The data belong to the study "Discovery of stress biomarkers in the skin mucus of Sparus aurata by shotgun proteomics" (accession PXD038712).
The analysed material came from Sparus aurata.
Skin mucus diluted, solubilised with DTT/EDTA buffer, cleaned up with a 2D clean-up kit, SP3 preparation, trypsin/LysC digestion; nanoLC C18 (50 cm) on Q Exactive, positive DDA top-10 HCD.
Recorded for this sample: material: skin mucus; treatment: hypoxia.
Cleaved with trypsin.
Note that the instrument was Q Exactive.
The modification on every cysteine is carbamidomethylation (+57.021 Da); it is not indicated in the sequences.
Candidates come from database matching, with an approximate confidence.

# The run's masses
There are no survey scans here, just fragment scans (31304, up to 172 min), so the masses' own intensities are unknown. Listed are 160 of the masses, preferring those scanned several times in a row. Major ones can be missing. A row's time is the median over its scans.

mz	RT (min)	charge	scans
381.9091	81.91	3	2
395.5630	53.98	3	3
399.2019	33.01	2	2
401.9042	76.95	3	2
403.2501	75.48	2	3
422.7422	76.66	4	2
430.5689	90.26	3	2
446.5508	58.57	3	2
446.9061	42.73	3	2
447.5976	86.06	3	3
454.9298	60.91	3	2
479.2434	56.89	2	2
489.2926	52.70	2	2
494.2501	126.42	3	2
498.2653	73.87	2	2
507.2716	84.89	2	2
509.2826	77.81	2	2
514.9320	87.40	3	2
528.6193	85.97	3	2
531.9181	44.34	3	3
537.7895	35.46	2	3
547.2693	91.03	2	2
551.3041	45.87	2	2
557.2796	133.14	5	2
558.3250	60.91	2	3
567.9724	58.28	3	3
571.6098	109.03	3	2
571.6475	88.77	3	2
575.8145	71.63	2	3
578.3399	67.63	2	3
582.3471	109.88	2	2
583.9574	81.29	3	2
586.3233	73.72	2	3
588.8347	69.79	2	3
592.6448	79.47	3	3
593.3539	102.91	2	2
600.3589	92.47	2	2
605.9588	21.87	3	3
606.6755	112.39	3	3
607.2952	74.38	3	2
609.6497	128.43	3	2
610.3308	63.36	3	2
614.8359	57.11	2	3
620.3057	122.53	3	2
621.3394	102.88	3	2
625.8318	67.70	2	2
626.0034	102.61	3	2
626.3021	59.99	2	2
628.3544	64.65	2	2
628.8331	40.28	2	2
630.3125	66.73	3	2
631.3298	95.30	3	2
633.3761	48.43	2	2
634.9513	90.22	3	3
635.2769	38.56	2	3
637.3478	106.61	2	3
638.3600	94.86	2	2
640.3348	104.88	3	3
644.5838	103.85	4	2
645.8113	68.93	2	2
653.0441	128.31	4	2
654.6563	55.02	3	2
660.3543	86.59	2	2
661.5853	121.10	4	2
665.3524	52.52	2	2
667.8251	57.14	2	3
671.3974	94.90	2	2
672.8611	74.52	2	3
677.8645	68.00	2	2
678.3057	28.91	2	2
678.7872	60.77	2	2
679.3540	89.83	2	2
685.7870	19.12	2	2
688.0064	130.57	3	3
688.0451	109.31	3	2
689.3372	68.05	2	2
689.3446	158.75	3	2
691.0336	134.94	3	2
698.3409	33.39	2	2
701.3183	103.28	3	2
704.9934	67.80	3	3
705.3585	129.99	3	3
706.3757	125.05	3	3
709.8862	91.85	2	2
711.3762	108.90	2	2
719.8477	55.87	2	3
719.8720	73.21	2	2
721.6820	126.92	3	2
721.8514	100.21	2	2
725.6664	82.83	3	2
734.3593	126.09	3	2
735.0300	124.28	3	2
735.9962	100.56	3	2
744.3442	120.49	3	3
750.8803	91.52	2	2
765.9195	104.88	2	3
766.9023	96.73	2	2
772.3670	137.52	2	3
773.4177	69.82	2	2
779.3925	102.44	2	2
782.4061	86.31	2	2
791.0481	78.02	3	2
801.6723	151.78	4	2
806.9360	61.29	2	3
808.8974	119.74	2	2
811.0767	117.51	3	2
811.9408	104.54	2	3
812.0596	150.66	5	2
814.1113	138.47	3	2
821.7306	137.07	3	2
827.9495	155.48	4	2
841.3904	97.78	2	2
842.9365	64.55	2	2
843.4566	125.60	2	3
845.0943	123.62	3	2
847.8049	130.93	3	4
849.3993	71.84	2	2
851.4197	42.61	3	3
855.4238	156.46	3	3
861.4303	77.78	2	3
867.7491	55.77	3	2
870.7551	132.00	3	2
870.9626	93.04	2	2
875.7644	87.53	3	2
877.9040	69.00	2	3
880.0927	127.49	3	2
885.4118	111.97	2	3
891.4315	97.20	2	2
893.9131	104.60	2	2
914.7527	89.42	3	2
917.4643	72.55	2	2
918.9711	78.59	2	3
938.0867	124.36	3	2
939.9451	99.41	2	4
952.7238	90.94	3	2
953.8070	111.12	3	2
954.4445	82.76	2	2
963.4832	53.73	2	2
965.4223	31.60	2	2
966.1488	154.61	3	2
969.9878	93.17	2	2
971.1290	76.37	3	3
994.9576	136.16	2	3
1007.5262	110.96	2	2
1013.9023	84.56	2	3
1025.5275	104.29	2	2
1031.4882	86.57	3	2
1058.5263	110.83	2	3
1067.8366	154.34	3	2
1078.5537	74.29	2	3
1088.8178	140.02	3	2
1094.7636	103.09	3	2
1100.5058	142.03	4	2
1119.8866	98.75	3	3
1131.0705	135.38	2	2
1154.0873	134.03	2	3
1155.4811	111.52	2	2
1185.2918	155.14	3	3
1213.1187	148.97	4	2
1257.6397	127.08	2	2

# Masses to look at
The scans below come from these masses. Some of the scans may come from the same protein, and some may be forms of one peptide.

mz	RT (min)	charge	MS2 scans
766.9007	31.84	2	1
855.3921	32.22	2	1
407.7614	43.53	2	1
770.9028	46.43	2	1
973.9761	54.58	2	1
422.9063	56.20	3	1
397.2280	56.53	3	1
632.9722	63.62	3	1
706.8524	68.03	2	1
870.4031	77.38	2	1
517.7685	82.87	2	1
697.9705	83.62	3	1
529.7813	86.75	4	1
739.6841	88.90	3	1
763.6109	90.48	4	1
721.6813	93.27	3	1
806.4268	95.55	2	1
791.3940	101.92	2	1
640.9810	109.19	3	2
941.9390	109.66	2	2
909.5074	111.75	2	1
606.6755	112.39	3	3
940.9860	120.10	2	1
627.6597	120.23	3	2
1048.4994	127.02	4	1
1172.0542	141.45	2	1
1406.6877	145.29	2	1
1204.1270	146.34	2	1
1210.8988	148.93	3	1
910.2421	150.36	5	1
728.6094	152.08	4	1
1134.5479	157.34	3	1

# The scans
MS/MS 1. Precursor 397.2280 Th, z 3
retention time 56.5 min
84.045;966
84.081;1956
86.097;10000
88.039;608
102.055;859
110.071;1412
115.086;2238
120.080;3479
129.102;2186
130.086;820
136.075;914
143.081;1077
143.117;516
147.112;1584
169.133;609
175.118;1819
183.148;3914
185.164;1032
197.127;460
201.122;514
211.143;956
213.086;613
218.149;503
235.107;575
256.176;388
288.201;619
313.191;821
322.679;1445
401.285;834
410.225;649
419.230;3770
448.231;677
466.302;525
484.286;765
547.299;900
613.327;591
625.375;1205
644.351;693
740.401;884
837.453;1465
Fragment assignments:
m/z 175.118: y1 +R
m/z 288.201: y2 +L
m/z 401.285: y3 +L
m/z 625.375: y5 +SH
m/z 313.191: y5(2+)
m/z 740.401: y6 +D
m/z 837.453: y7 +P
m/z 419.230: y7(2+)
m/z 143.081: b2 +AA
m/z 410.225: y7-H2O(2+)
m/z 115.086: a2
m/z 183.148: int PL-CO
m/z 211.143: int PL
m/z 213.086: int PD
m/z 86.097: imm. L/I
m/z 88.039: imm. D
m/z 110.071: imm. H
Possible sequences:
#1 AAPLPDSHLLR, high
From: Interleukin 16 (IL16, A0A671TQB0)

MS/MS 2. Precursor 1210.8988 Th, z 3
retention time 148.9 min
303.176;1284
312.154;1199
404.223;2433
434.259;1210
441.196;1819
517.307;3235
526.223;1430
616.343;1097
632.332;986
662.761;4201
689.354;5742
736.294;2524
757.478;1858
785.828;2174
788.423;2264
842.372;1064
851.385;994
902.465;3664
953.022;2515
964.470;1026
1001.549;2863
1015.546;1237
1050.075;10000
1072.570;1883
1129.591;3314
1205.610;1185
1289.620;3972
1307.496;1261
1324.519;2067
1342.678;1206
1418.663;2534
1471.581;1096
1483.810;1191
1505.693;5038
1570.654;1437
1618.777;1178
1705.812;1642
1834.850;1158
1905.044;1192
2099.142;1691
Fragment assignments:
m/z 303.176: y2 +QR
m/z 404.223: y3 +T
m/z 517.307: y4 +L
m/z 632.332: y5 +D
m/z 689.354: y6 +G
m/z 788.423: y7 +V
m/z 902.465: y8 +N
m/z 1015.546: y9 +L
m/z 1072.570: y10 +G
m/z 1129.591: y11 +G
m/z 1289.620: y12 +C
m/z 1418.663: y13 +E
m/z 1505.693: y14 +S
m/z 1618.777: y15 +L
m/z 1705.812: y16 +S
m/z 1834.850: y17 +E
m/z 1324.519: b12
m/z 1471.581: b13 +F
m/z 1570.654: b14 +V
m/z 526.223: b5-NH3
m/z 1307.496: b12-NH3
Possible sequences:
#1 QTGQQSCYGDQAFVLLESLSECGGLNVGDLTQR, high
From: Selenoprotein J (selenoj, A0A671Y2R8)

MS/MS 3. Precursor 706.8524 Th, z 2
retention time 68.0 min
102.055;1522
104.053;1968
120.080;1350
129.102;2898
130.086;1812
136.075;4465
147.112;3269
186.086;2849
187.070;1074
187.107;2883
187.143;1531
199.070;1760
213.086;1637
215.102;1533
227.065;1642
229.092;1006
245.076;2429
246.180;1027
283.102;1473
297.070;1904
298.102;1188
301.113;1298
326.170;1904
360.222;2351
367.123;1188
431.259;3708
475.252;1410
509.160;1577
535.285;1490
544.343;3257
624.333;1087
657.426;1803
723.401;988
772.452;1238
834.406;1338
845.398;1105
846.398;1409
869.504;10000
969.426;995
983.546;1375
Fragment assignments:
m/z 147.112: y1 +K
m/z 246.180: y2 +V
m/z 360.222: y3 +N
m/z 431.259: y4 +A
m/z 544.343: y5 +L
m/z 657.426: y6 +I
m/z 772.452: y7 +D
m/z 869.504: y8 +P
m/z 983.546: y9 +N
m/z 245.076: b2 +ED
m/z 129.102: y1-H2O
m/z 130.086: y1-NH3
m/z 227.065: b2-H2O
m/z 298.102: b3-H2O
m/z 102.055: a1
m/z 186.086: int AN
m/z 187.070: int DA
m/z 213.086: int PD
m/z 229.092: int NN
m/z 301.113: int DAN
m/z 326.170: int PDI
m/z 624.333: int PDILAN
Possible sequences:
#1 EDANNPDILANVK, high
From: RRM domain-containing protein (A0A671Y6Y4)

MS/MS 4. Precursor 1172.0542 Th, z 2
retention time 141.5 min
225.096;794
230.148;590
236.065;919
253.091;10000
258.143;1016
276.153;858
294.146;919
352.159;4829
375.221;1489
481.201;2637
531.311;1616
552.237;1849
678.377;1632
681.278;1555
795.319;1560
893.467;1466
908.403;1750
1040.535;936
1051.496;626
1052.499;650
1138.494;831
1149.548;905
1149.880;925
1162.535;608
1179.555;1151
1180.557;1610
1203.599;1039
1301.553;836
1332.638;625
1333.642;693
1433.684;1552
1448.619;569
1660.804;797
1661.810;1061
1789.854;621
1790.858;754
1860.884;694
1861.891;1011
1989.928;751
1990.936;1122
Fragment assignments: no assignments
Possible sequences: no peptide assigned

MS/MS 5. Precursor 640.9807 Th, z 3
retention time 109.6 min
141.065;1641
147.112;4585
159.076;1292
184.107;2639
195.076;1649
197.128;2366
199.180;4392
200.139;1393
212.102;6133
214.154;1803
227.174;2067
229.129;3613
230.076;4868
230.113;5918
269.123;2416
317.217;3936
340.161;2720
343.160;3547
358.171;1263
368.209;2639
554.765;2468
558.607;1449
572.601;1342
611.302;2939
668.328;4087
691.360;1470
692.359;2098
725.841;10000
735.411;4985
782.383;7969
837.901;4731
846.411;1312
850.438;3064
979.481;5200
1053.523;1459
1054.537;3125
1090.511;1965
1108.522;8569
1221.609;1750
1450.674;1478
Fragment assignments:
m/z 147.112: y1 +K
m/z 317.217: y3 +GL
m/z 735.411: y6 +FRD
m/z 368.209: y6(2+)
m/z 850.438: y7 +D
m/z 979.481: y8 +E
m/z 1108.522: y9 +E
m/z 554.765: y9(2+)
m/z 1221.609: y10 +I
m/z 611.302: y10(2+)
m/z 668.328: y11(2+) +N
m/z 1450.674: y12 +D
m/z 725.841: y12(2+)
m/z 782.383: y13(2+) +I
m/z 846.411: y14(2+) +Q
m/z 230.113: b3 +AGT
m/z 358.171: b4 +Q
m/z 1090.511: y9-H2O
m/z 837.901: y14-NH3(2+)
m/z 212.102: b3-H2O
m/z 340.161: b4-H2O
m/z 141.065: int GT-H2O
m/z 159.076: int GT
m/z 230.076: int DN
m/z 343.160: int IDN
Possible sequences:
#1 AGTQIDNIEEDFRDGLK, high
From: Actinin alpha 4 (ACTN4, A0A671WKF9)

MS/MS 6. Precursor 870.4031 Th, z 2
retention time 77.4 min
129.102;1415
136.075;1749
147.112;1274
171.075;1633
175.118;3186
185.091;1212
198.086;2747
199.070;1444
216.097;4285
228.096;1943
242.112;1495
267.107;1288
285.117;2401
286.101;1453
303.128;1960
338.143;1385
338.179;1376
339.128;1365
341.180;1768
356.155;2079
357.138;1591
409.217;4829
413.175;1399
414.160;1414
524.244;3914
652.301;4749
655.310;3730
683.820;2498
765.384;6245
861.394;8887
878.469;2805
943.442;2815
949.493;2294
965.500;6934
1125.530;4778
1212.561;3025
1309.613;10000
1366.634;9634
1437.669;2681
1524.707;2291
Fragment assignments:
m/z 175.118: y1 +R
m/z 338.179: y2 +Y
m/z 409.217: y3 +A
m/z 524.244: y4 +D
m/z 652.301: y5 +Q
m/z 765.384: y6 +L
m/z 878.469: y7 +L
m/z 965.500: y8 +S
m/z 1125.530: y9 +C
m/z 1212.561: y10 +S
m/z 1309.613: y11 +P
m/z 655.310: y11(2+)
m/z 1366.634: y12 +G
m/z 683.820: y12(2+)
m/z 1437.669: y13 +A
m/z 1524.707: y14 +S
m/z 216.097: b2 +QS
m/z 303.128: b3 +S
m/z 198.086: b2-H2O
m/z 199.070: b2-NH3
m/z 285.117: b3-H2O
m/z 286.101: b3-NH3
m/z 356.155: b4-H2O
m/z 357.138: b4-NH3
m/z 413.175: b5-H2O
m/z 414.160: b5-NH3
m/z 861.394: precursor-H2O(2+)
m/z 185.091: int PS
m/z 242.112: int GPS
m/z 136.075: imm. Y
Possible sequences:
#1 QSSAGPSCSLLQDAYR, high
From: Beta-hexosaminidase (HEXB, A0A671W3X0)

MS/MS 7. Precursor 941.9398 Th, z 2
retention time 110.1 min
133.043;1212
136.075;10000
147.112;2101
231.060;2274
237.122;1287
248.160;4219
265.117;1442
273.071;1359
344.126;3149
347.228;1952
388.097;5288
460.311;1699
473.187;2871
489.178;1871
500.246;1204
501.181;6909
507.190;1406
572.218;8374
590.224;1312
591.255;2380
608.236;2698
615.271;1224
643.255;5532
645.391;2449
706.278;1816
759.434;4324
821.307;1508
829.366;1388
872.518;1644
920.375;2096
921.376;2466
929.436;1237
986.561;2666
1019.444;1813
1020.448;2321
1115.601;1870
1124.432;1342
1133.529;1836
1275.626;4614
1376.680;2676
Fragment assignments: no assignments
Possible sequences: not identified

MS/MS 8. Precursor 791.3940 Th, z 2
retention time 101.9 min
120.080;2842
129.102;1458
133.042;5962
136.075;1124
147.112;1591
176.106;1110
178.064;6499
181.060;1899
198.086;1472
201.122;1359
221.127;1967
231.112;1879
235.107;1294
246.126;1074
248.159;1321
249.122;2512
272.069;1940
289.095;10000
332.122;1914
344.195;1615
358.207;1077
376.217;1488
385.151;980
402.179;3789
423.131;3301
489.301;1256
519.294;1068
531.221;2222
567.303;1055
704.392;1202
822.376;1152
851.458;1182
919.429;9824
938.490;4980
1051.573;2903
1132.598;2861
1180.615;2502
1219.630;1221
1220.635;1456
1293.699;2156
Fragment assignments:
m/z 147.112: y1 +K
m/z 248.159: y2 +T
m/z 376.217: y3 +Q
m/z 489.301: y4 +L
m/z 704.392: y6 +NT
m/z 851.458: y7 +F
m/z 938.490: y8 +S
m/z 1051.573: y9 +I
m/z 1180.615: y10 +E
m/z 1293.699: y11 +L
m/z 289.095: b2 +CQ
m/z 402.179: b3 +L
m/z 531.221: b4 +E
m/z 129.102: y1-H2O
m/z 358.207: y3-H2O
m/z 272.069: b2-NH3
m/z 385.151: b3-NH3
m/z 133.042: a1
m/z 201.122: int IS
m/z 235.107: int SF
m/z 120.080: imm. F
Possible sequences:
#1 CQLEISFNTLQTK, fairly high
From: Actinin alpha 4 (ACTN4, A0A671WKF9)

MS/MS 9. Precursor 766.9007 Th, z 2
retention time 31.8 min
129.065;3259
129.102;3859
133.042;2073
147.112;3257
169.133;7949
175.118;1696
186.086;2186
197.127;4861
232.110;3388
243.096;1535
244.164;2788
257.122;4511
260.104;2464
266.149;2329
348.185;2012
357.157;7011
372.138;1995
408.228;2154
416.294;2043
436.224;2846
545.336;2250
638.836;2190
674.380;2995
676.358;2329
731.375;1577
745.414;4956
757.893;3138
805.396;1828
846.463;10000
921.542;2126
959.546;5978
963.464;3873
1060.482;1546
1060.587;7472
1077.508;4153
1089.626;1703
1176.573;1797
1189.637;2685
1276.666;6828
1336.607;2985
Fragment assignments:
m/z 147.112: y1 +K
m/z 416.294: y3 +LR
m/z 545.336: y4 +E
m/z 674.380: y5 +E
m/z 745.414: y6 +A
m/z 846.463: y7 +T
m/z 959.546: y8 +L
m/z 1060.587: y9 +T
m/z 1189.637: y10 +E
m/z 1276.666: y11 +S
m/z 638.836: y11(2+)
m/z 731.375: y13(2+) +GQ
m/z 129.065: b2 +AG
m/z 257.122: b3 +Q
m/z 129.102: y1-H2O
m/z 757.893: precursor-H2O(2+)
m/z 186.086: int GQ
Possible sequences:
#1 AGQSETLTAEELRK, high
From: ubiquitinyl hydrolase 1 (ATXN3, A0A671W4T9)

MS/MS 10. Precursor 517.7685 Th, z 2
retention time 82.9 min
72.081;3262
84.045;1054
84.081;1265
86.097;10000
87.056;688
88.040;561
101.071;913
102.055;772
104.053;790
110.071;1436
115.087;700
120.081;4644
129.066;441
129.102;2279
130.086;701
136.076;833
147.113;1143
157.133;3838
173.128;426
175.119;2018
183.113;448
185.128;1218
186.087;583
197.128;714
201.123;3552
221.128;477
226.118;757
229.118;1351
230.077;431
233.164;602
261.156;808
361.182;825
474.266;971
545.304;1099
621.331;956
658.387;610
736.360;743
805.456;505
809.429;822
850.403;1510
Fragment assignments:
m/z 175.119: y1 +R
m/z 361.182: y3 +AD
m/z 474.266: y4 +L
m/z 621.331: y5 +F
m/z 736.360: y6 +D
m/z 850.403: y7 +N
m/z 185.128: b2 +AL
m/z 157.133: a2
m/z 230.077: int ND
m/z 86.097: imm. L/I
m/z 87.056: imm. N
m/z 88.040: imm. D
m/z 120.081: imm. F
Possible sequences:
#1 ALNDFLADR, high
From: Elongation factor 1-beta (FARSB, A0A671XBF5)

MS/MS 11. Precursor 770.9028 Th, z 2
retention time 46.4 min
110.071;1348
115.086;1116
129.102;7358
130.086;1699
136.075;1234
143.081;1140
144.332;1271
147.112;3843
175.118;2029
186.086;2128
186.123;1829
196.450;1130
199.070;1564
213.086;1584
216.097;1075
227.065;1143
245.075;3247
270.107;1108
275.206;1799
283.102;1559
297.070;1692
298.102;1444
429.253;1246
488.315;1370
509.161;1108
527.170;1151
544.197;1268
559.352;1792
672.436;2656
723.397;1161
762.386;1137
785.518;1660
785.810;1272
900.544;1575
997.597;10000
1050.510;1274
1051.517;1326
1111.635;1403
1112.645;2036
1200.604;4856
Compared with scan 3, the neutral mass is about 128.10 Da heavier. Shared peaks include that scan's b2 and y1. Shifted by that mass: scan 3's y3 to 488.315 (y4 here), y4 to 559.352 (y5 here), y5 to 672.436 (y6 here), y6 to 785.518 (y7 here), y7 to 900.544 (y8 here).
Fragment assignments:
m/z 147.112: y1 +K
m/z 275.206: y2 +K
m/z 488.315: y4 +NV
m/z 559.352: y5 +A
m/z 672.436: y6 +L
m/z 785.518: y7 +I
m/z 900.544: y8 +D
m/z 997.597: y9 +P
m/z 1111.635: y10 +N
m/z 245.075: b2 +ED
m/z 544.197: b5 +ANN
m/z 129.102: y1-H2O
m/z 130.086: y1-NH3
m/z 227.065: b2-H2O
m/z 298.102: b3-H2O
m/z 527.170: b5-NH3
m/z 762.386: precursor-NH3(2+)
m/z 186.086: int AN
m/z 213.086: int PD
Possible sequences:
#1 EDANNPDILANVKK, high
From: RRM domain-containing protein (A0A671Y6Y4)

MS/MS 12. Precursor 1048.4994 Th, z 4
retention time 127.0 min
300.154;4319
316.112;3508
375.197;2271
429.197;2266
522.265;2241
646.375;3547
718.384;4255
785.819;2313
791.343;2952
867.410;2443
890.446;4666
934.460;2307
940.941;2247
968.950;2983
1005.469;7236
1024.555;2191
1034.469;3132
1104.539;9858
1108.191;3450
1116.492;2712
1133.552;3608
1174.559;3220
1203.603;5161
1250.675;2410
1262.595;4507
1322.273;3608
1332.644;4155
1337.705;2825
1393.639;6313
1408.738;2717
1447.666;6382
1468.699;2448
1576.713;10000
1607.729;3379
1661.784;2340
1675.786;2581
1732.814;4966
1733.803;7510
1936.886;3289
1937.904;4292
Fragment assignments:
m/z 646.375: y5
m/z 890.446: y7 +ED
m/z 1005.469: y8 +D
m/z 1104.539: y9 +V
m/z 1203.603: y10 +V
m/z 1332.644: y11 +E
m/z 1447.666: y12 +D
m/z 1576.713: y13 +E
m/z 1675.786: y14 +V
m/z 1732.814: y15 +G
m/z 1936.886: y17 +GF
m/z 968.950: y17(2+)
m/z 1034.469: y18(2+) +M
m/z 1322.273: y37(3+)
m/z 300.154: int IGE
m/z 316.112: int GEE
m/z 429.197: int IGEE
m/z 1733.803: y15 iso1
m/z 1937.904: y17 iso1
Possible sequences:
#1 LIGEEEAQTSAGRPAALAQTEMGFGVEDEVVDEDEELKK, fairly high
From: ubiquitinyl hydrolase 1 (ATXN3, A0A671W4T9)

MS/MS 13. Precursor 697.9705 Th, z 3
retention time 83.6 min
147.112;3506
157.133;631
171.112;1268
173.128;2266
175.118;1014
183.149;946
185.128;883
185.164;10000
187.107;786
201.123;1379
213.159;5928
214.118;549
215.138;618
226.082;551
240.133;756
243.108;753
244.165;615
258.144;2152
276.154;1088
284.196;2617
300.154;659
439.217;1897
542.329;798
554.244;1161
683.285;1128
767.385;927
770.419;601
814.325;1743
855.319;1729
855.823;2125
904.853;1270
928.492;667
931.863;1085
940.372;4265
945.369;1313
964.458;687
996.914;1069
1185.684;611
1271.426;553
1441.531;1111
Fragment assignments:
m/z 147.112: y1 +K
m/z 276.154: y2 +E
m/z 439.217: y3 +Y
m/z 554.244: y4 +D
m/z 683.285: y5 +E
m/z 814.325: y6 +M
m/z 945.369: y7 +M
m/z 855.319: y13(2+)
m/z 904.853: y14(2+) +V
m/z 940.372: y15(2+) +A
m/z 996.914: y16(2+) +L
m/z 213.159: b2 +VL
m/z 284.196: b3 +A
m/z 258.144: y2-H2O
m/z 931.863: y15-NH3(2+)
m/z 185.164: a2
m/z 157.133: int LA-CO
m/z 171.112: int AV
m/z 185.128: int LA
m/z 214.118: int VN
m/z 243.108: int NQ
m/z 855.823: y13(2+) iso1
Possible sequences:
#1 VLAVNQENEQMMEDYEK + a sodium ion in place of a proton (+21.982 Da) (site open), fairly high
From: Actinin alpha 4 (ACTN4, A0A671WKF9)

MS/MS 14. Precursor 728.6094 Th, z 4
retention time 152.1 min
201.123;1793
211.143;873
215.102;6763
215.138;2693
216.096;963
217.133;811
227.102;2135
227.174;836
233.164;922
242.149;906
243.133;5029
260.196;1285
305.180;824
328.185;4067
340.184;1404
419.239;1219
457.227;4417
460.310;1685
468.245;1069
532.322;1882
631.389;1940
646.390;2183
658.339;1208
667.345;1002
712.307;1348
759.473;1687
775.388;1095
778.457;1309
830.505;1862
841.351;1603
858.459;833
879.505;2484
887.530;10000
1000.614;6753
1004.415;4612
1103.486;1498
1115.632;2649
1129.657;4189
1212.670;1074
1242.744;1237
Fragment assignments:
m/z 305.180: y3 +GTK
m/z 468.245: y4 +Y
m/z 712.307: y6 +DE
m/z 841.351: y7 +E
m/z 1004.415: y8 +Y
m/z 1103.486: y9 +V
m/z 667.345: b13(2+)
m/z 658.339: b13-H2O(2+)
m/z 775.388: b15-H2O(2+)
m/z 242.149: a3
Possible sequences:
#1 APTVWGALHGLETFSQLVYEDEYGTK, fairly high
From: Beta-hexosaminidase (HEXB, A0A671W3X0)

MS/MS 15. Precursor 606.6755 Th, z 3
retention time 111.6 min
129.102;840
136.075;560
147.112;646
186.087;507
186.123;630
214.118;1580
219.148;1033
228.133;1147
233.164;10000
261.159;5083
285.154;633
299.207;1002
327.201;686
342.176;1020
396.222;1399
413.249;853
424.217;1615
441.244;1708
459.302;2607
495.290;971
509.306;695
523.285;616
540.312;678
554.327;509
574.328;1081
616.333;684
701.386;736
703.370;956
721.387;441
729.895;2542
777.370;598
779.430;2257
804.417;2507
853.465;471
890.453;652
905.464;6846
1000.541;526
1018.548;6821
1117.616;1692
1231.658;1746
Fragment assignments:
m/z 147.112: y1 +K
m/z 459.302: y4 +GVR
m/z 574.328: y5 +D
m/z 703.370: y6 +E
m/z 804.417: y7 +T
m/z 905.464: y8 +T
m/z 1018.548: y9 +L
m/z 1117.616: y10 +V
m/z 1231.658: y11 +N
m/z 616.333: y11(2+)
m/z 729.895: y14(2+) +GGL
m/z 779.430: y15(2+) +V
m/z 261.159: b2 +LF
m/z 129.102: y1-H2O
m/z 1000.541: y9-H2O
m/z 721.387: y14-NH3(2+)
m/z 233.164: a2
m/z 186.123: int NV-CO
m/z 214.118: int NV
m/z 228.133: int LN
m/z 285.154: int GLN
m/z 327.201: int LNV
m/z 342.176: int GGLN
Possible sequences:
#1 LFVGGLNVLTTEDGVRK, high
From: RRM domain-containing protein (A0A671Y6Y4)

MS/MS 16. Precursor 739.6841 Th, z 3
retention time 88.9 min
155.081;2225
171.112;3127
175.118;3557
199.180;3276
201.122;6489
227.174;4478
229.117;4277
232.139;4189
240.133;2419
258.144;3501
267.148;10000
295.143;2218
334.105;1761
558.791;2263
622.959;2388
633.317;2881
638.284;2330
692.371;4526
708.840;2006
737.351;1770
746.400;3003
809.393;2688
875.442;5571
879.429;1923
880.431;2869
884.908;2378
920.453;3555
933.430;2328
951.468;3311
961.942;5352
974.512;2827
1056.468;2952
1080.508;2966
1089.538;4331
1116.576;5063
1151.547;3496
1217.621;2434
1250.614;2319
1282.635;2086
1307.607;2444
Fragment assignments:
m/z 692.371: y5
m/z 920.453: y7 +NN
m/z 1116.576: y9 +PV
m/z 558.791: y9(2+)
m/z 1217.621: y10 +T
m/z 884.908: y15(2+)
m/z 933.430: y16(2+) +P
m/z 961.942: y17(2+) +G
m/z 295.143: b2 +FF
m/z 258.144: y2-H2O
m/z 267.148: a2
Possible sequences:
#1 FFGPGSEYDTPVNNPYREK, fairly high
From: Selenoprotein J (selenoj, A0A671Y2R8)

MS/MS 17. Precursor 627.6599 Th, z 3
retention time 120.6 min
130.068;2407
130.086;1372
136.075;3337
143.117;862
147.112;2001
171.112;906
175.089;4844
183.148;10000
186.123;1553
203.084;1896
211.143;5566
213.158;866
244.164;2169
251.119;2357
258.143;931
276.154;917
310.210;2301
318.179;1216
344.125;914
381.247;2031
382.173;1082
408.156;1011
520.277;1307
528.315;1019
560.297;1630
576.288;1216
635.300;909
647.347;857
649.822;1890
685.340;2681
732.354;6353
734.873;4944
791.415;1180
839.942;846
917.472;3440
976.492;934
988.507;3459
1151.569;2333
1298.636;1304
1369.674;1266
Fragment assignments:
m/z 147.112: y1 +K
m/z 276.154: y2 +E
m/z 520.277: y4 +ML
m/z 635.300: y5 +D
m/z 732.354: y6 +P
m/z 917.472: y8 +GK
m/z 988.507: y9 +A
m/z 1151.569: y10 +Y
m/z 576.288: y10(2+)
m/z 1298.636: y11 +F
m/z 649.822: y11(2+)
m/z 1369.674: y12 +A
m/z 685.340: y12(2+)
m/z 734.873: y13(2+) +V
m/z 791.415: y14(2+) +I
m/z 839.942: y15(2+) +P
m/z 560.297: y15(3+)
m/z 203.084: b2 +MA
m/z 130.086: y1-NH3
m/z 258.143: y2-H2O
m/z 130.068: y2-NH3(2+)
m/z 175.089: a2
m/z 143.117: int VA-CO
m/z 171.112: int VA
m/z 183.148: int PI-CO
m/z 186.123: int GK
m/z 211.143: int PI
m/z 213.158: int IV
m/z 310.210: int PIV
m/z 318.179: int VAF
m/z 344.125: int PDM
m/z 381.247: int APIV
m/z 382.173: int AFY
m/z 528.315: int PIVAF
m/z 136.075: imm. Y
Possible sequences:
#1 MAPIVAFYAGKPDMLEK, high
From: Selenoprotein J (selenoj, A0A671Y2R8)

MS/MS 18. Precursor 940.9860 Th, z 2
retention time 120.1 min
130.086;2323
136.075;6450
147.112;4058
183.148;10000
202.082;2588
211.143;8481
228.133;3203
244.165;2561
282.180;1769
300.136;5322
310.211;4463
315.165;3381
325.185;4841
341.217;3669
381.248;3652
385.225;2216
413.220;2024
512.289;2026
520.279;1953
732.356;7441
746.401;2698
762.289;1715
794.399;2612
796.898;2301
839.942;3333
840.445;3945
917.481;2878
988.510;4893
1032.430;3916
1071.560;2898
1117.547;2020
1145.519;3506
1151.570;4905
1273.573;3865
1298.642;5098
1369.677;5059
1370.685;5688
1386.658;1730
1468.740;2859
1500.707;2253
The same neutral mass as scan 17, at another charge. Shared peaks include that scan's y4, y6, y8, y9, y10, y11, y12 and y15(2+).
Fragment assignments:
m/z 147.112: y1 +K
m/z 520.279: y4 +MLE
m/z 732.356: y6 +PD
m/z 917.481: y8 +GK
m/z 988.510: y9 +A
m/z 1151.570: y10 +Y
m/z 1298.642: y11 +F
m/z 1369.677: y12 +A
m/z 1468.740: y13 +V
m/z 839.942: y15(2+) +PI
m/z 300.136: b3 +MAP
m/z 413.220: b4 +I
m/z 512.289: b5 +V
m/z 130.086: y1-NH3
m/z 794.399: b15-H2O(2+)
m/z 385.225: a4
m/z 183.148: int PI-CO
m/z 211.143: int PI
m/z 282.180: int API
m/z 310.211: int PIV
m/z 381.248: int APIV
m/z 136.075: imm. Y
m/z 840.445: y15(2+) iso1
m/z 1370.685: y12 iso1
Possible sequences:
#1 MAPIVAFYAGKPDMLEK, high
From: Selenoprotein J (selenoj, A0A671Y2R8)

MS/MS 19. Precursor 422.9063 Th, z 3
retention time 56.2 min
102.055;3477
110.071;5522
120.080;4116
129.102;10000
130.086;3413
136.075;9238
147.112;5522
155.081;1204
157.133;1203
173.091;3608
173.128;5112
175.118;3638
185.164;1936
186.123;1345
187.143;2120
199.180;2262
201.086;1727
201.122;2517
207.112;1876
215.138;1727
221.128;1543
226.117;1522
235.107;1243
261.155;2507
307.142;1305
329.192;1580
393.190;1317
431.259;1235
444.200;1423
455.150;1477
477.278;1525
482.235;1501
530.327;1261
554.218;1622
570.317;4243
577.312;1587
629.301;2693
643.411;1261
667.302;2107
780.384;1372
Fragment assignments:
m/z 147.112: y1 +K
m/z 261.155: y2 +N
m/z 577.312: y10(2+)
m/z 201.122: b2 +LS
m/z 667.302: b6
m/z 780.384: b7 +L
m/z 129.102: y1-H2O
m/z 130.086: y1-NH3
m/z 173.128: a2
m/z 455.150: int SDDH
m/z 110.071: imm. H
Possible sequences:
#1 LSDDHVLILNK, high
From: Caspase-8-like (LOC115573378, A0A671WWF6)

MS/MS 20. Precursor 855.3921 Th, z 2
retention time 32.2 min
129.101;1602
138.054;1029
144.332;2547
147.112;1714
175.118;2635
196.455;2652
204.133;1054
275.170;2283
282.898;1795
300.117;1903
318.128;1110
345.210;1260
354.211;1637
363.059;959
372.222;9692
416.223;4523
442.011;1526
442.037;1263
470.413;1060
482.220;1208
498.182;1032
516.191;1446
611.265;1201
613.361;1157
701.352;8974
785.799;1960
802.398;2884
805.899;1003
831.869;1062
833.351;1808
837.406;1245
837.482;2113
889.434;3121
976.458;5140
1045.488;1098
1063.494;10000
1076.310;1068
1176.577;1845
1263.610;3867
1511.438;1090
Fragment assignments:
m/z 175.118: y1 +R
m/z 416.223: y4 +PGS
m/z 701.352: y7 +PST
m/z 802.398: y8 +T
m/z 889.434: y9 +S
m/z 976.458: y10 +S
m/z 1063.494: y11 +S
m/z 1176.577: y12 +L
m/z 1263.610: y13 +S
m/z 318.128: b3 +EST
m/z 1045.488: y11-H2O
m/z 300.117: b3-H2O
m/z 516.191: b5-H2O
Possible sequences:
#1 ESTESLSSSTPSTPGSR, high
From: Ras and Rab interactor 2-like (rinl, A0A671V304)

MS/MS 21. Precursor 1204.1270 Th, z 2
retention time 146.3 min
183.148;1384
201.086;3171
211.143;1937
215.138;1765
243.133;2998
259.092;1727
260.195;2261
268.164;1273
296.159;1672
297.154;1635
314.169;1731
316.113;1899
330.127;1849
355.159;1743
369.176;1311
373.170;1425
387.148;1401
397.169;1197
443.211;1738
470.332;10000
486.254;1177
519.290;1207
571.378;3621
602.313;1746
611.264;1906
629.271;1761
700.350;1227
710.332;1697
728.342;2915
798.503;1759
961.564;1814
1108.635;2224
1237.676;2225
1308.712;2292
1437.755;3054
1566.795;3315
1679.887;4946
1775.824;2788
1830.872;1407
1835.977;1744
Fragment assignments:
m/z 260.195: y2 +IK
m/z 470.332: y4 +PL
m/z 571.378: y5 +T
m/z 798.503: y7 +NI
m/z 961.564: y8 +Y
m/z 1108.635: y9 +F
m/z 1237.676: y10 +E
m/z 1308.712: y11 +A
m/z 1437.755: y12 +E
m/z 1566.795: y13 +E
m/z 1679.887: y14 +L
m/z 1835.977: y16 +GV
m/z 243.133: b2 +EL
m/z 314.169: b3 +A
m/z 443.211: b4 +E
m/z 629.271: b6 +EG
m/z 728.342: b7 +V
m/z 296.159: b3-H2O
m/z 611.264: b6-H2O
m/z 710.332: b7-H2O
m/z 215.138: a2
m/z 700.350: a7
m/z 183.148: int PL-CO
m/z 201.086: int AE
m/z 211.143: int PL
m/z 259.092: int EE
m/z 316.113: int EEG
m/z 330.127: int AEE
m/z 387.148: int AEEG
Possible sequences:
#1 ELAEEGVLEEAEFYNITPLIK, fairly high
From: Potassium channel tetramerization domain containing 17 (kctd17, A0A671UIP0)

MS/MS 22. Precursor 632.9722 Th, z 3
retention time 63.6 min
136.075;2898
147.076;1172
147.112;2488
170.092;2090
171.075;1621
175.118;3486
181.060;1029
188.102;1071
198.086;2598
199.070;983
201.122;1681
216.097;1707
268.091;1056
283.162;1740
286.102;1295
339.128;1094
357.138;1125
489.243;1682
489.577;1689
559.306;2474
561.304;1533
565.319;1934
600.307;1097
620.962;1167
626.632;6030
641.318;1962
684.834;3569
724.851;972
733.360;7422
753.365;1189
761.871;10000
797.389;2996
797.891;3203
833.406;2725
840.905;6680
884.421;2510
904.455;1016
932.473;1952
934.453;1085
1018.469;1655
Fragment assignments:
m/z 175.118: y1 +R
m/z 565.319: y4 +AYR
m/z 283.162: y4(2+)
m/z 561.304: y9(2+)
m/z 641.318: y10(2+) +C
m/z 684.834: y11(2+) +S
m/z 733.360: y12(2+) +P
m/z 761.871: y13(2+) +G
m/z 797.389: y14(2+) +A
m/z 840.905: y15(2+) +S
m/z 884.421: y16(2+) +S
m/z 216.097: b2 +QS
m/z 904.455: y7-NH3
m/z 724.851: y12-NH3(2+)
m/z 753.365: y13-NH3(2+)
m/z 198.086: b2-H2O
m/z 199.070: b2-NH3
m/z 286.102: b3-NH3
m/z 357.138: b4-NH3
m/z 188.102: a2
m/z 626.632: precursor-H2O(3+)
m/z 201.122: int SL
m/z 136.075: imm. Y
m/z 797.891: y14(2+) iso1
Possible sequences:
#1 QSSAGPSCSLLQDAYRR via the M+1 peak, high
From: Beta-hexosaminidase (HEXB, A0A671W3X0)

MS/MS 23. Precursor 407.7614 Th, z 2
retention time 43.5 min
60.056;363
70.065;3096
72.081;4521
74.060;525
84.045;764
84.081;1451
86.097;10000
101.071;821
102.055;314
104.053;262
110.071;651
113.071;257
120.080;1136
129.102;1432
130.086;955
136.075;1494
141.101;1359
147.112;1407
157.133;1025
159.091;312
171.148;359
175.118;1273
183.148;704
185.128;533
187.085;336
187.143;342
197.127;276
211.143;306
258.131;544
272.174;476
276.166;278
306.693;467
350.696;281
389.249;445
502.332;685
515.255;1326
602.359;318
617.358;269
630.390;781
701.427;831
Fragment assignments:
m/z 175.118: y1 +R
m/z 276.166: y2 +T
m/z 389.249: y3 +L
m/z 502.332: y4 +L
m/z 630.390: y5 +Q
m/z 701.427: y6 +A
m/z 185.128: b2 +IA
m/z 306.693: y5-H2O(2+)
m/z 157.133: a2
m/z 74.060: imm. T
m/z 84.045: imm. Q-NH3
m/z 86.097: imm. L/I
m/z 101.071: imm. Q
Possible sequences:
#1 IAQLLTR, high
From: Elongation factor 1-beta (FARSB, A0A671XBF5)

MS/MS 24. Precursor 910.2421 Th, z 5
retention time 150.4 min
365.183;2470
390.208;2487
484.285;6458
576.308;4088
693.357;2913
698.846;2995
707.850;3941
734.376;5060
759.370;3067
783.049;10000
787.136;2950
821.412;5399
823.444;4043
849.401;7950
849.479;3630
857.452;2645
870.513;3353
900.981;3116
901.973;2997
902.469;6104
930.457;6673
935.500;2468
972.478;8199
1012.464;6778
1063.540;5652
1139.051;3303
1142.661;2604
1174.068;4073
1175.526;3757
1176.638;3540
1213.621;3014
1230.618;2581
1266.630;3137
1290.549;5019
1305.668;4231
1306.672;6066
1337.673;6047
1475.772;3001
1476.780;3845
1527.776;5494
Fragment assignments:
m/z 390.208: y3 +NTR
m/z 576.308: y5 +SV
m/z 734.376: y7 +SA
m/z 849.401: y8 +D
m/z 1012.464: y9 +Y
m/z 1175.526: y10 +Y
m/z 1290.549: y11 +D
m/z 759.370: b20(3+)
m/z 1174.068: b21(2+) +A
m/z 783.049: b21(3+)
m/z 1230.618: b22(2+) +I
Possible sequences:
#1 KHEAFESDLAAHQDRVEQIAAIAQELNELDYYDSASVNTR, fairly high
From: Actinin alpha 4 (ACTN4, A0A671WKF9)

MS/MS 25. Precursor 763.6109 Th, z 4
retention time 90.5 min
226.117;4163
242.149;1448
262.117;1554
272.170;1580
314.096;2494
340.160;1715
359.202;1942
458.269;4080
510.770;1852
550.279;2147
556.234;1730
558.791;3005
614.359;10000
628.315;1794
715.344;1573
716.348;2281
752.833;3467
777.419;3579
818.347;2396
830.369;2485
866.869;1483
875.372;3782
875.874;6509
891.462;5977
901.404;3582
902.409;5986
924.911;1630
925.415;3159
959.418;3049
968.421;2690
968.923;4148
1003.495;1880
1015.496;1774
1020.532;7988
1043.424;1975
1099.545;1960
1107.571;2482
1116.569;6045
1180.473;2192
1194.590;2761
Fragment assignments:
m/z 272.170: y2 +PR
m/z 359.202: y3 +S
m/z 458.269: y4 +V
m/z 614.359: y6 +GV
m/z 777.419: y7 +Y
m/z 891.462: y8 +N
m/z 1116.569: y10 +PQ
m/z 558.791: y10(2+)
m/z 556.234: b5
m/z 1043.424: b10
m/z 1180.473: b11 +H
m/z 752.833: b14(2+) +PNI
m/z 818.347: b15(2+) +M
m/z 875.372: b16(2+) +N
m/z 924.911: b17(2+) +V
m/z 968.421: b18(2+) +S
m/z 1099.545: y10-NH3
m/z 550.279: y10-NH3(2+)
m/z 866.869: b16-NH3(2+)
m/z 959.418: b18-H2O(2+)
m/z 226.117: int PQ
m/z 340.160: int PQN
m/z 875.874: b16(2+) iso1
m/z 925.415: b17(2+) iso1
m/z 968.923: b18(2+) iso1
Possible sequences:
#1 TESHTN[Deamidated]GSEVHPNIMNVSPQNYGVVSPR, fairly high
From: Erythrocyte membrane protein band 4.1 like 1 (EPB41L1, A0A671Z3M3)

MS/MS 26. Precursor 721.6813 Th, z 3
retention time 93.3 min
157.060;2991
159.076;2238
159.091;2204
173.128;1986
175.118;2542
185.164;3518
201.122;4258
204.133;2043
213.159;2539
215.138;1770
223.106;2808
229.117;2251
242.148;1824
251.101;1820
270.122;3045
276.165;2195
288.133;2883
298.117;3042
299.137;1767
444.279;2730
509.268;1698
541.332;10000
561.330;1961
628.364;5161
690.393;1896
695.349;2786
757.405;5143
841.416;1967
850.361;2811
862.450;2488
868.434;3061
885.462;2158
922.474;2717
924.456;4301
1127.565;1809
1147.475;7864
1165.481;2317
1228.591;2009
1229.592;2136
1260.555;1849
Fragment assignments:
m/z 444.279: y4
m/z 541.332: y5 +P
m/z 628.364: y6 +S
m/z 757.405: y7 +E
m/z 885.462: y8 +Q
m/z 924.456: y16(2+)
m/z 1165.481: b9
m/z 868.434: y8-NH3
m/z 298.117: b2-H2O
m/z 1147.475: b9-H2O
m/z 1260.555: b10-H2O
m/z 288.133: a2
m/z 173.128: int SL-CO
m/z 201.122: int SL
m/z 229.117: int DL
m/z 242.148: int LQ
m/z 159.091: imm. W
Possible sequences:
#1 EWSENRFTDLQESPPSLK, fairly high
From: Caspase-8-like (LOC115573378, A0A671WWF6)

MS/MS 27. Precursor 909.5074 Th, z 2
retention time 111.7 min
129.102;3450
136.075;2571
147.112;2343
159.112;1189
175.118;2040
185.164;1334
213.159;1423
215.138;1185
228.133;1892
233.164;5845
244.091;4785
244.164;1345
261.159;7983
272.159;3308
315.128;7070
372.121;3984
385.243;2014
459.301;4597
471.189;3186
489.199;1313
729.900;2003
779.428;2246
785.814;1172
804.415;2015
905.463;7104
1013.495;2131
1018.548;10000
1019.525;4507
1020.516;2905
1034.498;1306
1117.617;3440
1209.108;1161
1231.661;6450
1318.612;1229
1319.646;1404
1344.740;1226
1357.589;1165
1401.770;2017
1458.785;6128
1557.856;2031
Same neutral mass as scan 15, at another charge and at about the same time. The peaks in common include that scan's y4, y7, y8, y9, y10, y11, y14(2+) and y15(2+).
Fragment assignments:
m/z 147.112: y1 +K
m/z 459.301: y4 +GVR
m/z 804.415: y7 +TED
m/z 905.463: y8 +T
m/z 1018.548: y9 +L
m/z 1117.617: y10 +V
m/z 1231.661: y11 +N
m/z 1344.740: y12 +L
m/z 1401.770: y13 +G
m/z 1458.785: y14 +G
m/z 729.900: y14(2+)
m/z 1557.856: y15 +V
m/z 779.428: y15(2+)
m/z 261.159: b2 +LF
m/z 129.102: y1-H2O
m/z 233.164: a2
m/z 185.164: int VL-CO
m/z 213.159: int VL
m/z 215.138: int LT
m/z 228.133: int LN
Possible sequences:
#1 LFVGGLNVLTTEDGVRK, high
From: RRM domain-containing protein (A0A671Y6Y4)

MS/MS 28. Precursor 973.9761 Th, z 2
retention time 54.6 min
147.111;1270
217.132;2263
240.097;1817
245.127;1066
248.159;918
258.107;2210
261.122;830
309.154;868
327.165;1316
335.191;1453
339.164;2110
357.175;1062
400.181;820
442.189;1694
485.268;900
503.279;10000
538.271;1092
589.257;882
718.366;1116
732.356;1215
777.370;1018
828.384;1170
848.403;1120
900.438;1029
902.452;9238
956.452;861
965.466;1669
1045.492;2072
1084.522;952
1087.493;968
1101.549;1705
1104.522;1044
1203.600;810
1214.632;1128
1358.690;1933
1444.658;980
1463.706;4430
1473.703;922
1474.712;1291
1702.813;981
Fragment assignments:
m/z 147.111: y1 +K
m/z 248.159: y2 +T
m/z 335.191: y3 +S
m/z 503.279: y5 +PA
m/z 718.366: y7 +SQ
m/z 902.452: y9 +PS
m/z 1101.549: y11 +QA
m/z 1214.632: y12 +L
m/z 1358.690: y14 +GS
m/z 1473.703: y15 +D
m/z 1702.813: y17 +TQ
m/z 900.438: y18(2+) +P
m/z 245.127: b2 +FP
m/z 589.257: b5 +TQD
m/z 1045.492: b10
m/z 1444.658: b14
m/z 485.268: y5-H2O
m/z 1084.522: y11-NH3
m/z 828.384: b8-H2O
m/z 956.452: b9-H2O
m/z 217.132: a2
m/z 965.466: precursor-NH3(2+)
m/z 309.154: int PTQ-H2O
m/z 327.165: int PTQ
m/z 357.175: int PAST
m/z 400.181: int PSSQ
m/z 442.189: int PTQD
m/z 1474.712: y15 iso1
Possible sequences:
#1 FPTQDGSLQAPSSQPASTK, high
From: Elongation factor 1-beta (FARSB, A0A671XBF5)

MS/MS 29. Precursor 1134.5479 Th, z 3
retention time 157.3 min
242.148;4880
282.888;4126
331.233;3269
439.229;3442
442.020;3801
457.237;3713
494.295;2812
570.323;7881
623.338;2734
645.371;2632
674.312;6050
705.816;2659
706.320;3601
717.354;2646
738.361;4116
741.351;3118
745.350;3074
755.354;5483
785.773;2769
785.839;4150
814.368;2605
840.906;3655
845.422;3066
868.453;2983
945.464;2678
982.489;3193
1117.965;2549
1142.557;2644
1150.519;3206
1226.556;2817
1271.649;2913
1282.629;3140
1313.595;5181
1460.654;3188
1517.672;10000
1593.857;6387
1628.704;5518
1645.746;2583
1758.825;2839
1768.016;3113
Fragment assignments:
m/z 331.233: y3 +LAK
m/z 494.295: y4 +Y
m/z 623.338: y5 +E
m/z 738.361: y6 +D
m/z 982.489: y8 +MI
m/z 1226.556: y10 +DE
m/z 1313.595: y11 +S
m/z 1460.654: y12 +F
m/z 1517.672: y13 +G
m/z 1645.746: y14 +Q
m/z 1758.825: y15 +I
m/z 242.148: b3 +AAV
m/z 457.237: b5 +SQ
m/z 570.323: b6 +I
m/z 1628.704: y14-NH3
m/z 814.368: y14-H2O(2+)
m/z 439.229: b5-H2O
m/z 674.312: int PSQFVD
Possible sequences:
#1 AAVSQIPSQFVDAVTEIQGFSDEMIDEYLAK, fairly high
From: NLR family, CARD domain containing 3-like (nlrc3l, A0A671VG48)

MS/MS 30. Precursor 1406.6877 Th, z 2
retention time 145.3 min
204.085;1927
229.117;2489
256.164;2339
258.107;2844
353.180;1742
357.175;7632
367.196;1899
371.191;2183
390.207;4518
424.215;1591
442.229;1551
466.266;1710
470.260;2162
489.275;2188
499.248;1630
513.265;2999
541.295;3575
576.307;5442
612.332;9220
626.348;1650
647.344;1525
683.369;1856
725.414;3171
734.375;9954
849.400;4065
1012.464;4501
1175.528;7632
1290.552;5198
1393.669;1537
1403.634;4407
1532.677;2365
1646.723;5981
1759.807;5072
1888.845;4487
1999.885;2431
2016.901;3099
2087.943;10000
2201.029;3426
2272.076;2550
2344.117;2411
Against scan 24, this peptide measures about 1734.81 Da lighter. The peaks in common include scan 24's y3, y5, y7, y8, y9, y10 and y11.
Fragment assignments:
m/z 390.207: y3 +NTR
m/z 489.275: y4 +V
m/z 576.307: y5 +S
m/z 647.344: y6 +A
m/z 734.375: y7 +S
m/z 849.400: y8 +D
m/z 1012.464: y9 +Y
m/z 1175.528: y10 +Y
m/z 1290.552: y11 +D
m/z 1403.634: y12 +L
m/z 1532.677: y13 +E
m/z 1646.723: y14 +N
m/z 1759.807: y15 +L
m/z 1888.845: y16 +E
m/z 2016.901: y17 +Q
m/z 2087.943: y18 +A
m/z 2201.029: y19 +I
m/z 2272.076: y20 +A
m/z 229.117: b2 +VE
m/z 357.175: b3 +Q
m/z 470.260: b4 +I
m/z 541.295: b5 +A
m/z 612.332: b6 +A
m/z 725.414: b7 +I
m/z 1999.885: y17-NH3
m/z 256.164: int IAA
m/z 258.107: int EQ
m/z 353.180: int EQI-H2O
m/z 371.191: int EQI
m/z 442.229: int EQIA
Possible sequences:
#1 VEQIAAIAQELNELDYYDSASVNTR, high
From: Actinin alpha 4 (ACTN4, A0A671WKF9)

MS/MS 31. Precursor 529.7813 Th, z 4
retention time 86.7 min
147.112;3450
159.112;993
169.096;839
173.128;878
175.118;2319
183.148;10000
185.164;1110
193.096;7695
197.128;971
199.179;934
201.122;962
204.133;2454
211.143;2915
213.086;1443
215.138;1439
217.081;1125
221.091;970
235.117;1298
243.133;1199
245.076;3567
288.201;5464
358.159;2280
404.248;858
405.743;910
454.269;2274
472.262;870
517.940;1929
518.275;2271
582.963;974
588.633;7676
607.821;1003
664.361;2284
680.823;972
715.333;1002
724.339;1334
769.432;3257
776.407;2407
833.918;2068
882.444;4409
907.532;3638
Fragment assignments:
m/z 147.112: y1 +K
m/z 204.133: y2 +G
m/z 159.112: y3(2+) +L
m/z 404.248: y4 +S
m/z 607.821: y11(2+)
m/z 664.361: y12(2+) +L
m/z 776.407: y14(2+) +SH
m/z 517.940: y14(3+)
m/z 833.918: y15(2+) +D
m/z 882.444: y16(2+) +P
m/z 588.633: y16(3+)
m/z 518.275: y14(3+) iso1
Possible sequences:
#1 AAPLPDSHLLRGPEEESLGK, fairly high
From: Interleukin 16 (IL16, A0A671TQB0)

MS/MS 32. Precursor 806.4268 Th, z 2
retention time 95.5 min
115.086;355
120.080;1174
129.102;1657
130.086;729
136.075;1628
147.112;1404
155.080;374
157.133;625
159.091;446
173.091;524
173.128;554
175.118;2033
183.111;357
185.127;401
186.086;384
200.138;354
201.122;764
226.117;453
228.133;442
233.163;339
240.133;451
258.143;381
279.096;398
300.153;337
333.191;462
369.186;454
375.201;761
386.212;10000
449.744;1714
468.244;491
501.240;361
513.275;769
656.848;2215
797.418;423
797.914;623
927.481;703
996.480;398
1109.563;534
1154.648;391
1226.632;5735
Fragment assignments:
m/z 175.118: y1 +R
m/z 386.212: y3 +PN
m/z 501.240: y4 +D
m/z 449.744: y7(2+) +QLR
m/z 656.848: y11(2+)
m/z 185.127: b2 +AL
m/z 300.153: b3 +D
m/z 1226.632: b11
m/z 369.186: y3-NH3
m/z 996.480: y8-NH3
m/z 1109.563: y9-NH3
m/z 468.244: b5-H2O
m/z 157.133: a2
m/z 797.418: precursor-H2O(2+)
m/z 797.914: precursor-NH3(2+)
m/z 513.275: int DQLR
Possible sequences:
#1 ALDSVLDQLRDPNR, fairly high
From: Selenoprotein J (selenoj, A0A671Y2R8)

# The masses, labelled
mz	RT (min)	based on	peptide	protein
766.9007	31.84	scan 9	AGQSETLTAEELRK	ATXN3
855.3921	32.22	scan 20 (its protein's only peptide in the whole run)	ESTESLSSSTPSTPGSR	rinl (rests on one peptide)
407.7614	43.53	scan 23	IAQLLTR	FARSB
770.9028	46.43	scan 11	EDANNPDILANVKK	RRM domain-containing protein (A0A671Y6Y4)
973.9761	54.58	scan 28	FPTQDGSLQAPSSQPASTK	FARSB
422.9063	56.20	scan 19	LSDDHVLILNK	Caspase-8-like (A0A671WWF6)
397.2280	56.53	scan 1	AAPLPDSHLLR	IL16
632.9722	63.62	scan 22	QSSAGPSCSLLQDAYRR via the M+1 peak	HEXB
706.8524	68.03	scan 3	EDANNPDILANVK	RRM domain-containing protein (A0A671Y6Y4)
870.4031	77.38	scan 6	QSSAGPSCSLLQDAYR	HEXB
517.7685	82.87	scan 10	ALNDFLADR	FARSB
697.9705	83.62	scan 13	VLAVNQENEQMMEDYEK with a sodium ion in place of a proton (+21.982 Da); the site is not settled	ACTN4
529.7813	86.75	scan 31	AAPLPDSHLLRGPEEESLGK	IL16
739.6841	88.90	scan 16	FFGPGSEYDTPVNNPYREK	selenoj
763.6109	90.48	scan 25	TESHTN[Deamidated]GSEVHPNIMNVSPQNYGVVSPR	EPB41L1
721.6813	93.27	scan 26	EWSENRFTDLQESPPSLK	Caspase-8-like (A0A671WWF6)
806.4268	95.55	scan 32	ALDSVLDQLRDPNR	selenoj
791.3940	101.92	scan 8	CQLEISFNTLQTK	ACTN4
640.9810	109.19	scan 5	AGTQIDNIEEDFRDGLK	ACTN4
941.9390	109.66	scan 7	unknown	-
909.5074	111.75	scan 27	LFVGGLNVLTTEDGVRK	RRM domain-containing protein (A0A671Y6Y4)
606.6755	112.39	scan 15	LFVGGLNVLTTEDGVRK	RRM domain-containing protein (A0A671Y6Y4)
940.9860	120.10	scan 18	MAPIVAFYAGKPDMLEK	selenoj
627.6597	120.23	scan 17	MAPIVAFYAGKPDMLEK	selenoj
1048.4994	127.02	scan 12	LIGEEEAQTSAGRPAALAQTEMGFGVEDEVVDEDEELKK	ATXN3
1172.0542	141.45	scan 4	unknown	-
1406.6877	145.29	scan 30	VEQIAAIAQELNELDYYDSASVNTR	ACTN4
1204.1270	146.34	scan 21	ELAEEGVLEEAEFYNITPLIK	kctd17
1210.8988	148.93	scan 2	QTGQQSCYGDQAFVLLESLSECGGLNVGDLTQR	selenoj
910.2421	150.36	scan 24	KHEAFESDLAAHQDRVEQIAAIAQELNELDYYDSASVNTR	ACTN4
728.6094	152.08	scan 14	APTVWGALHGLETFSQLVYEDEYGTK	HEXB
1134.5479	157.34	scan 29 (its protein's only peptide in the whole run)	AAVSQIPSQFVDAVTEIQGFSDEMIDEYLAK	nlrc3l (rests on one peptide)

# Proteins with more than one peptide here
- Scans 1 and 31: 2 peptides of Interleukin 16 (IL16, A0A671TQB0). These scans cover residues 1249-1268 of its 1590 residues.
- Scans 2, 16, 17, 18 and 32: 4 peptides of Selenoprotein J (selenoj, A0A671Y2R8). These scans cover residues 59-91, 95-113, 159-175 and 212-225 of its 318 residues.
- Scans 3, 11, 15 and 27: 3 peptides of RRM domain-containing protein (A0A671Y6Y4). These scans cover residues 8-24 and 85-98 of its 244 residues.
- Scans 5, 8, 13, 24 and 30: 5 peptides of Actinin alpha 4 (ACTN4, A0A671WKF9). These scans cover residues 35-51, 252-268, 319-331 and 423-462 of its 814 residues.
- Scans 6, 14 and 22: 3 peptides of Beta-hexosaminidase (HEXB, A0A671W3X0). These scans cover residues 77-93 and 157-182 of its 556 residues.
- Scans 9 and 12: 2 peptides of ubiquitinyl hydrolase 1 (ATXN3, A0A671W4T9). These scans cover residues 198-236 and 290-303 of its 348 residues.
- Scans 10, 23 and 28: 3 peptides of Elongation factor 1-beta (FARSB, A0A671XBF5). These scans cover residues 328-334, 611-629 and 643-651 of its 849 residues.
- Scans 19 and 26: 2 peptides of Caspase-8-like (LOC115573378, A0A671WWF6). These scans cover residues 18-28 and 206-223 of its 407 residues.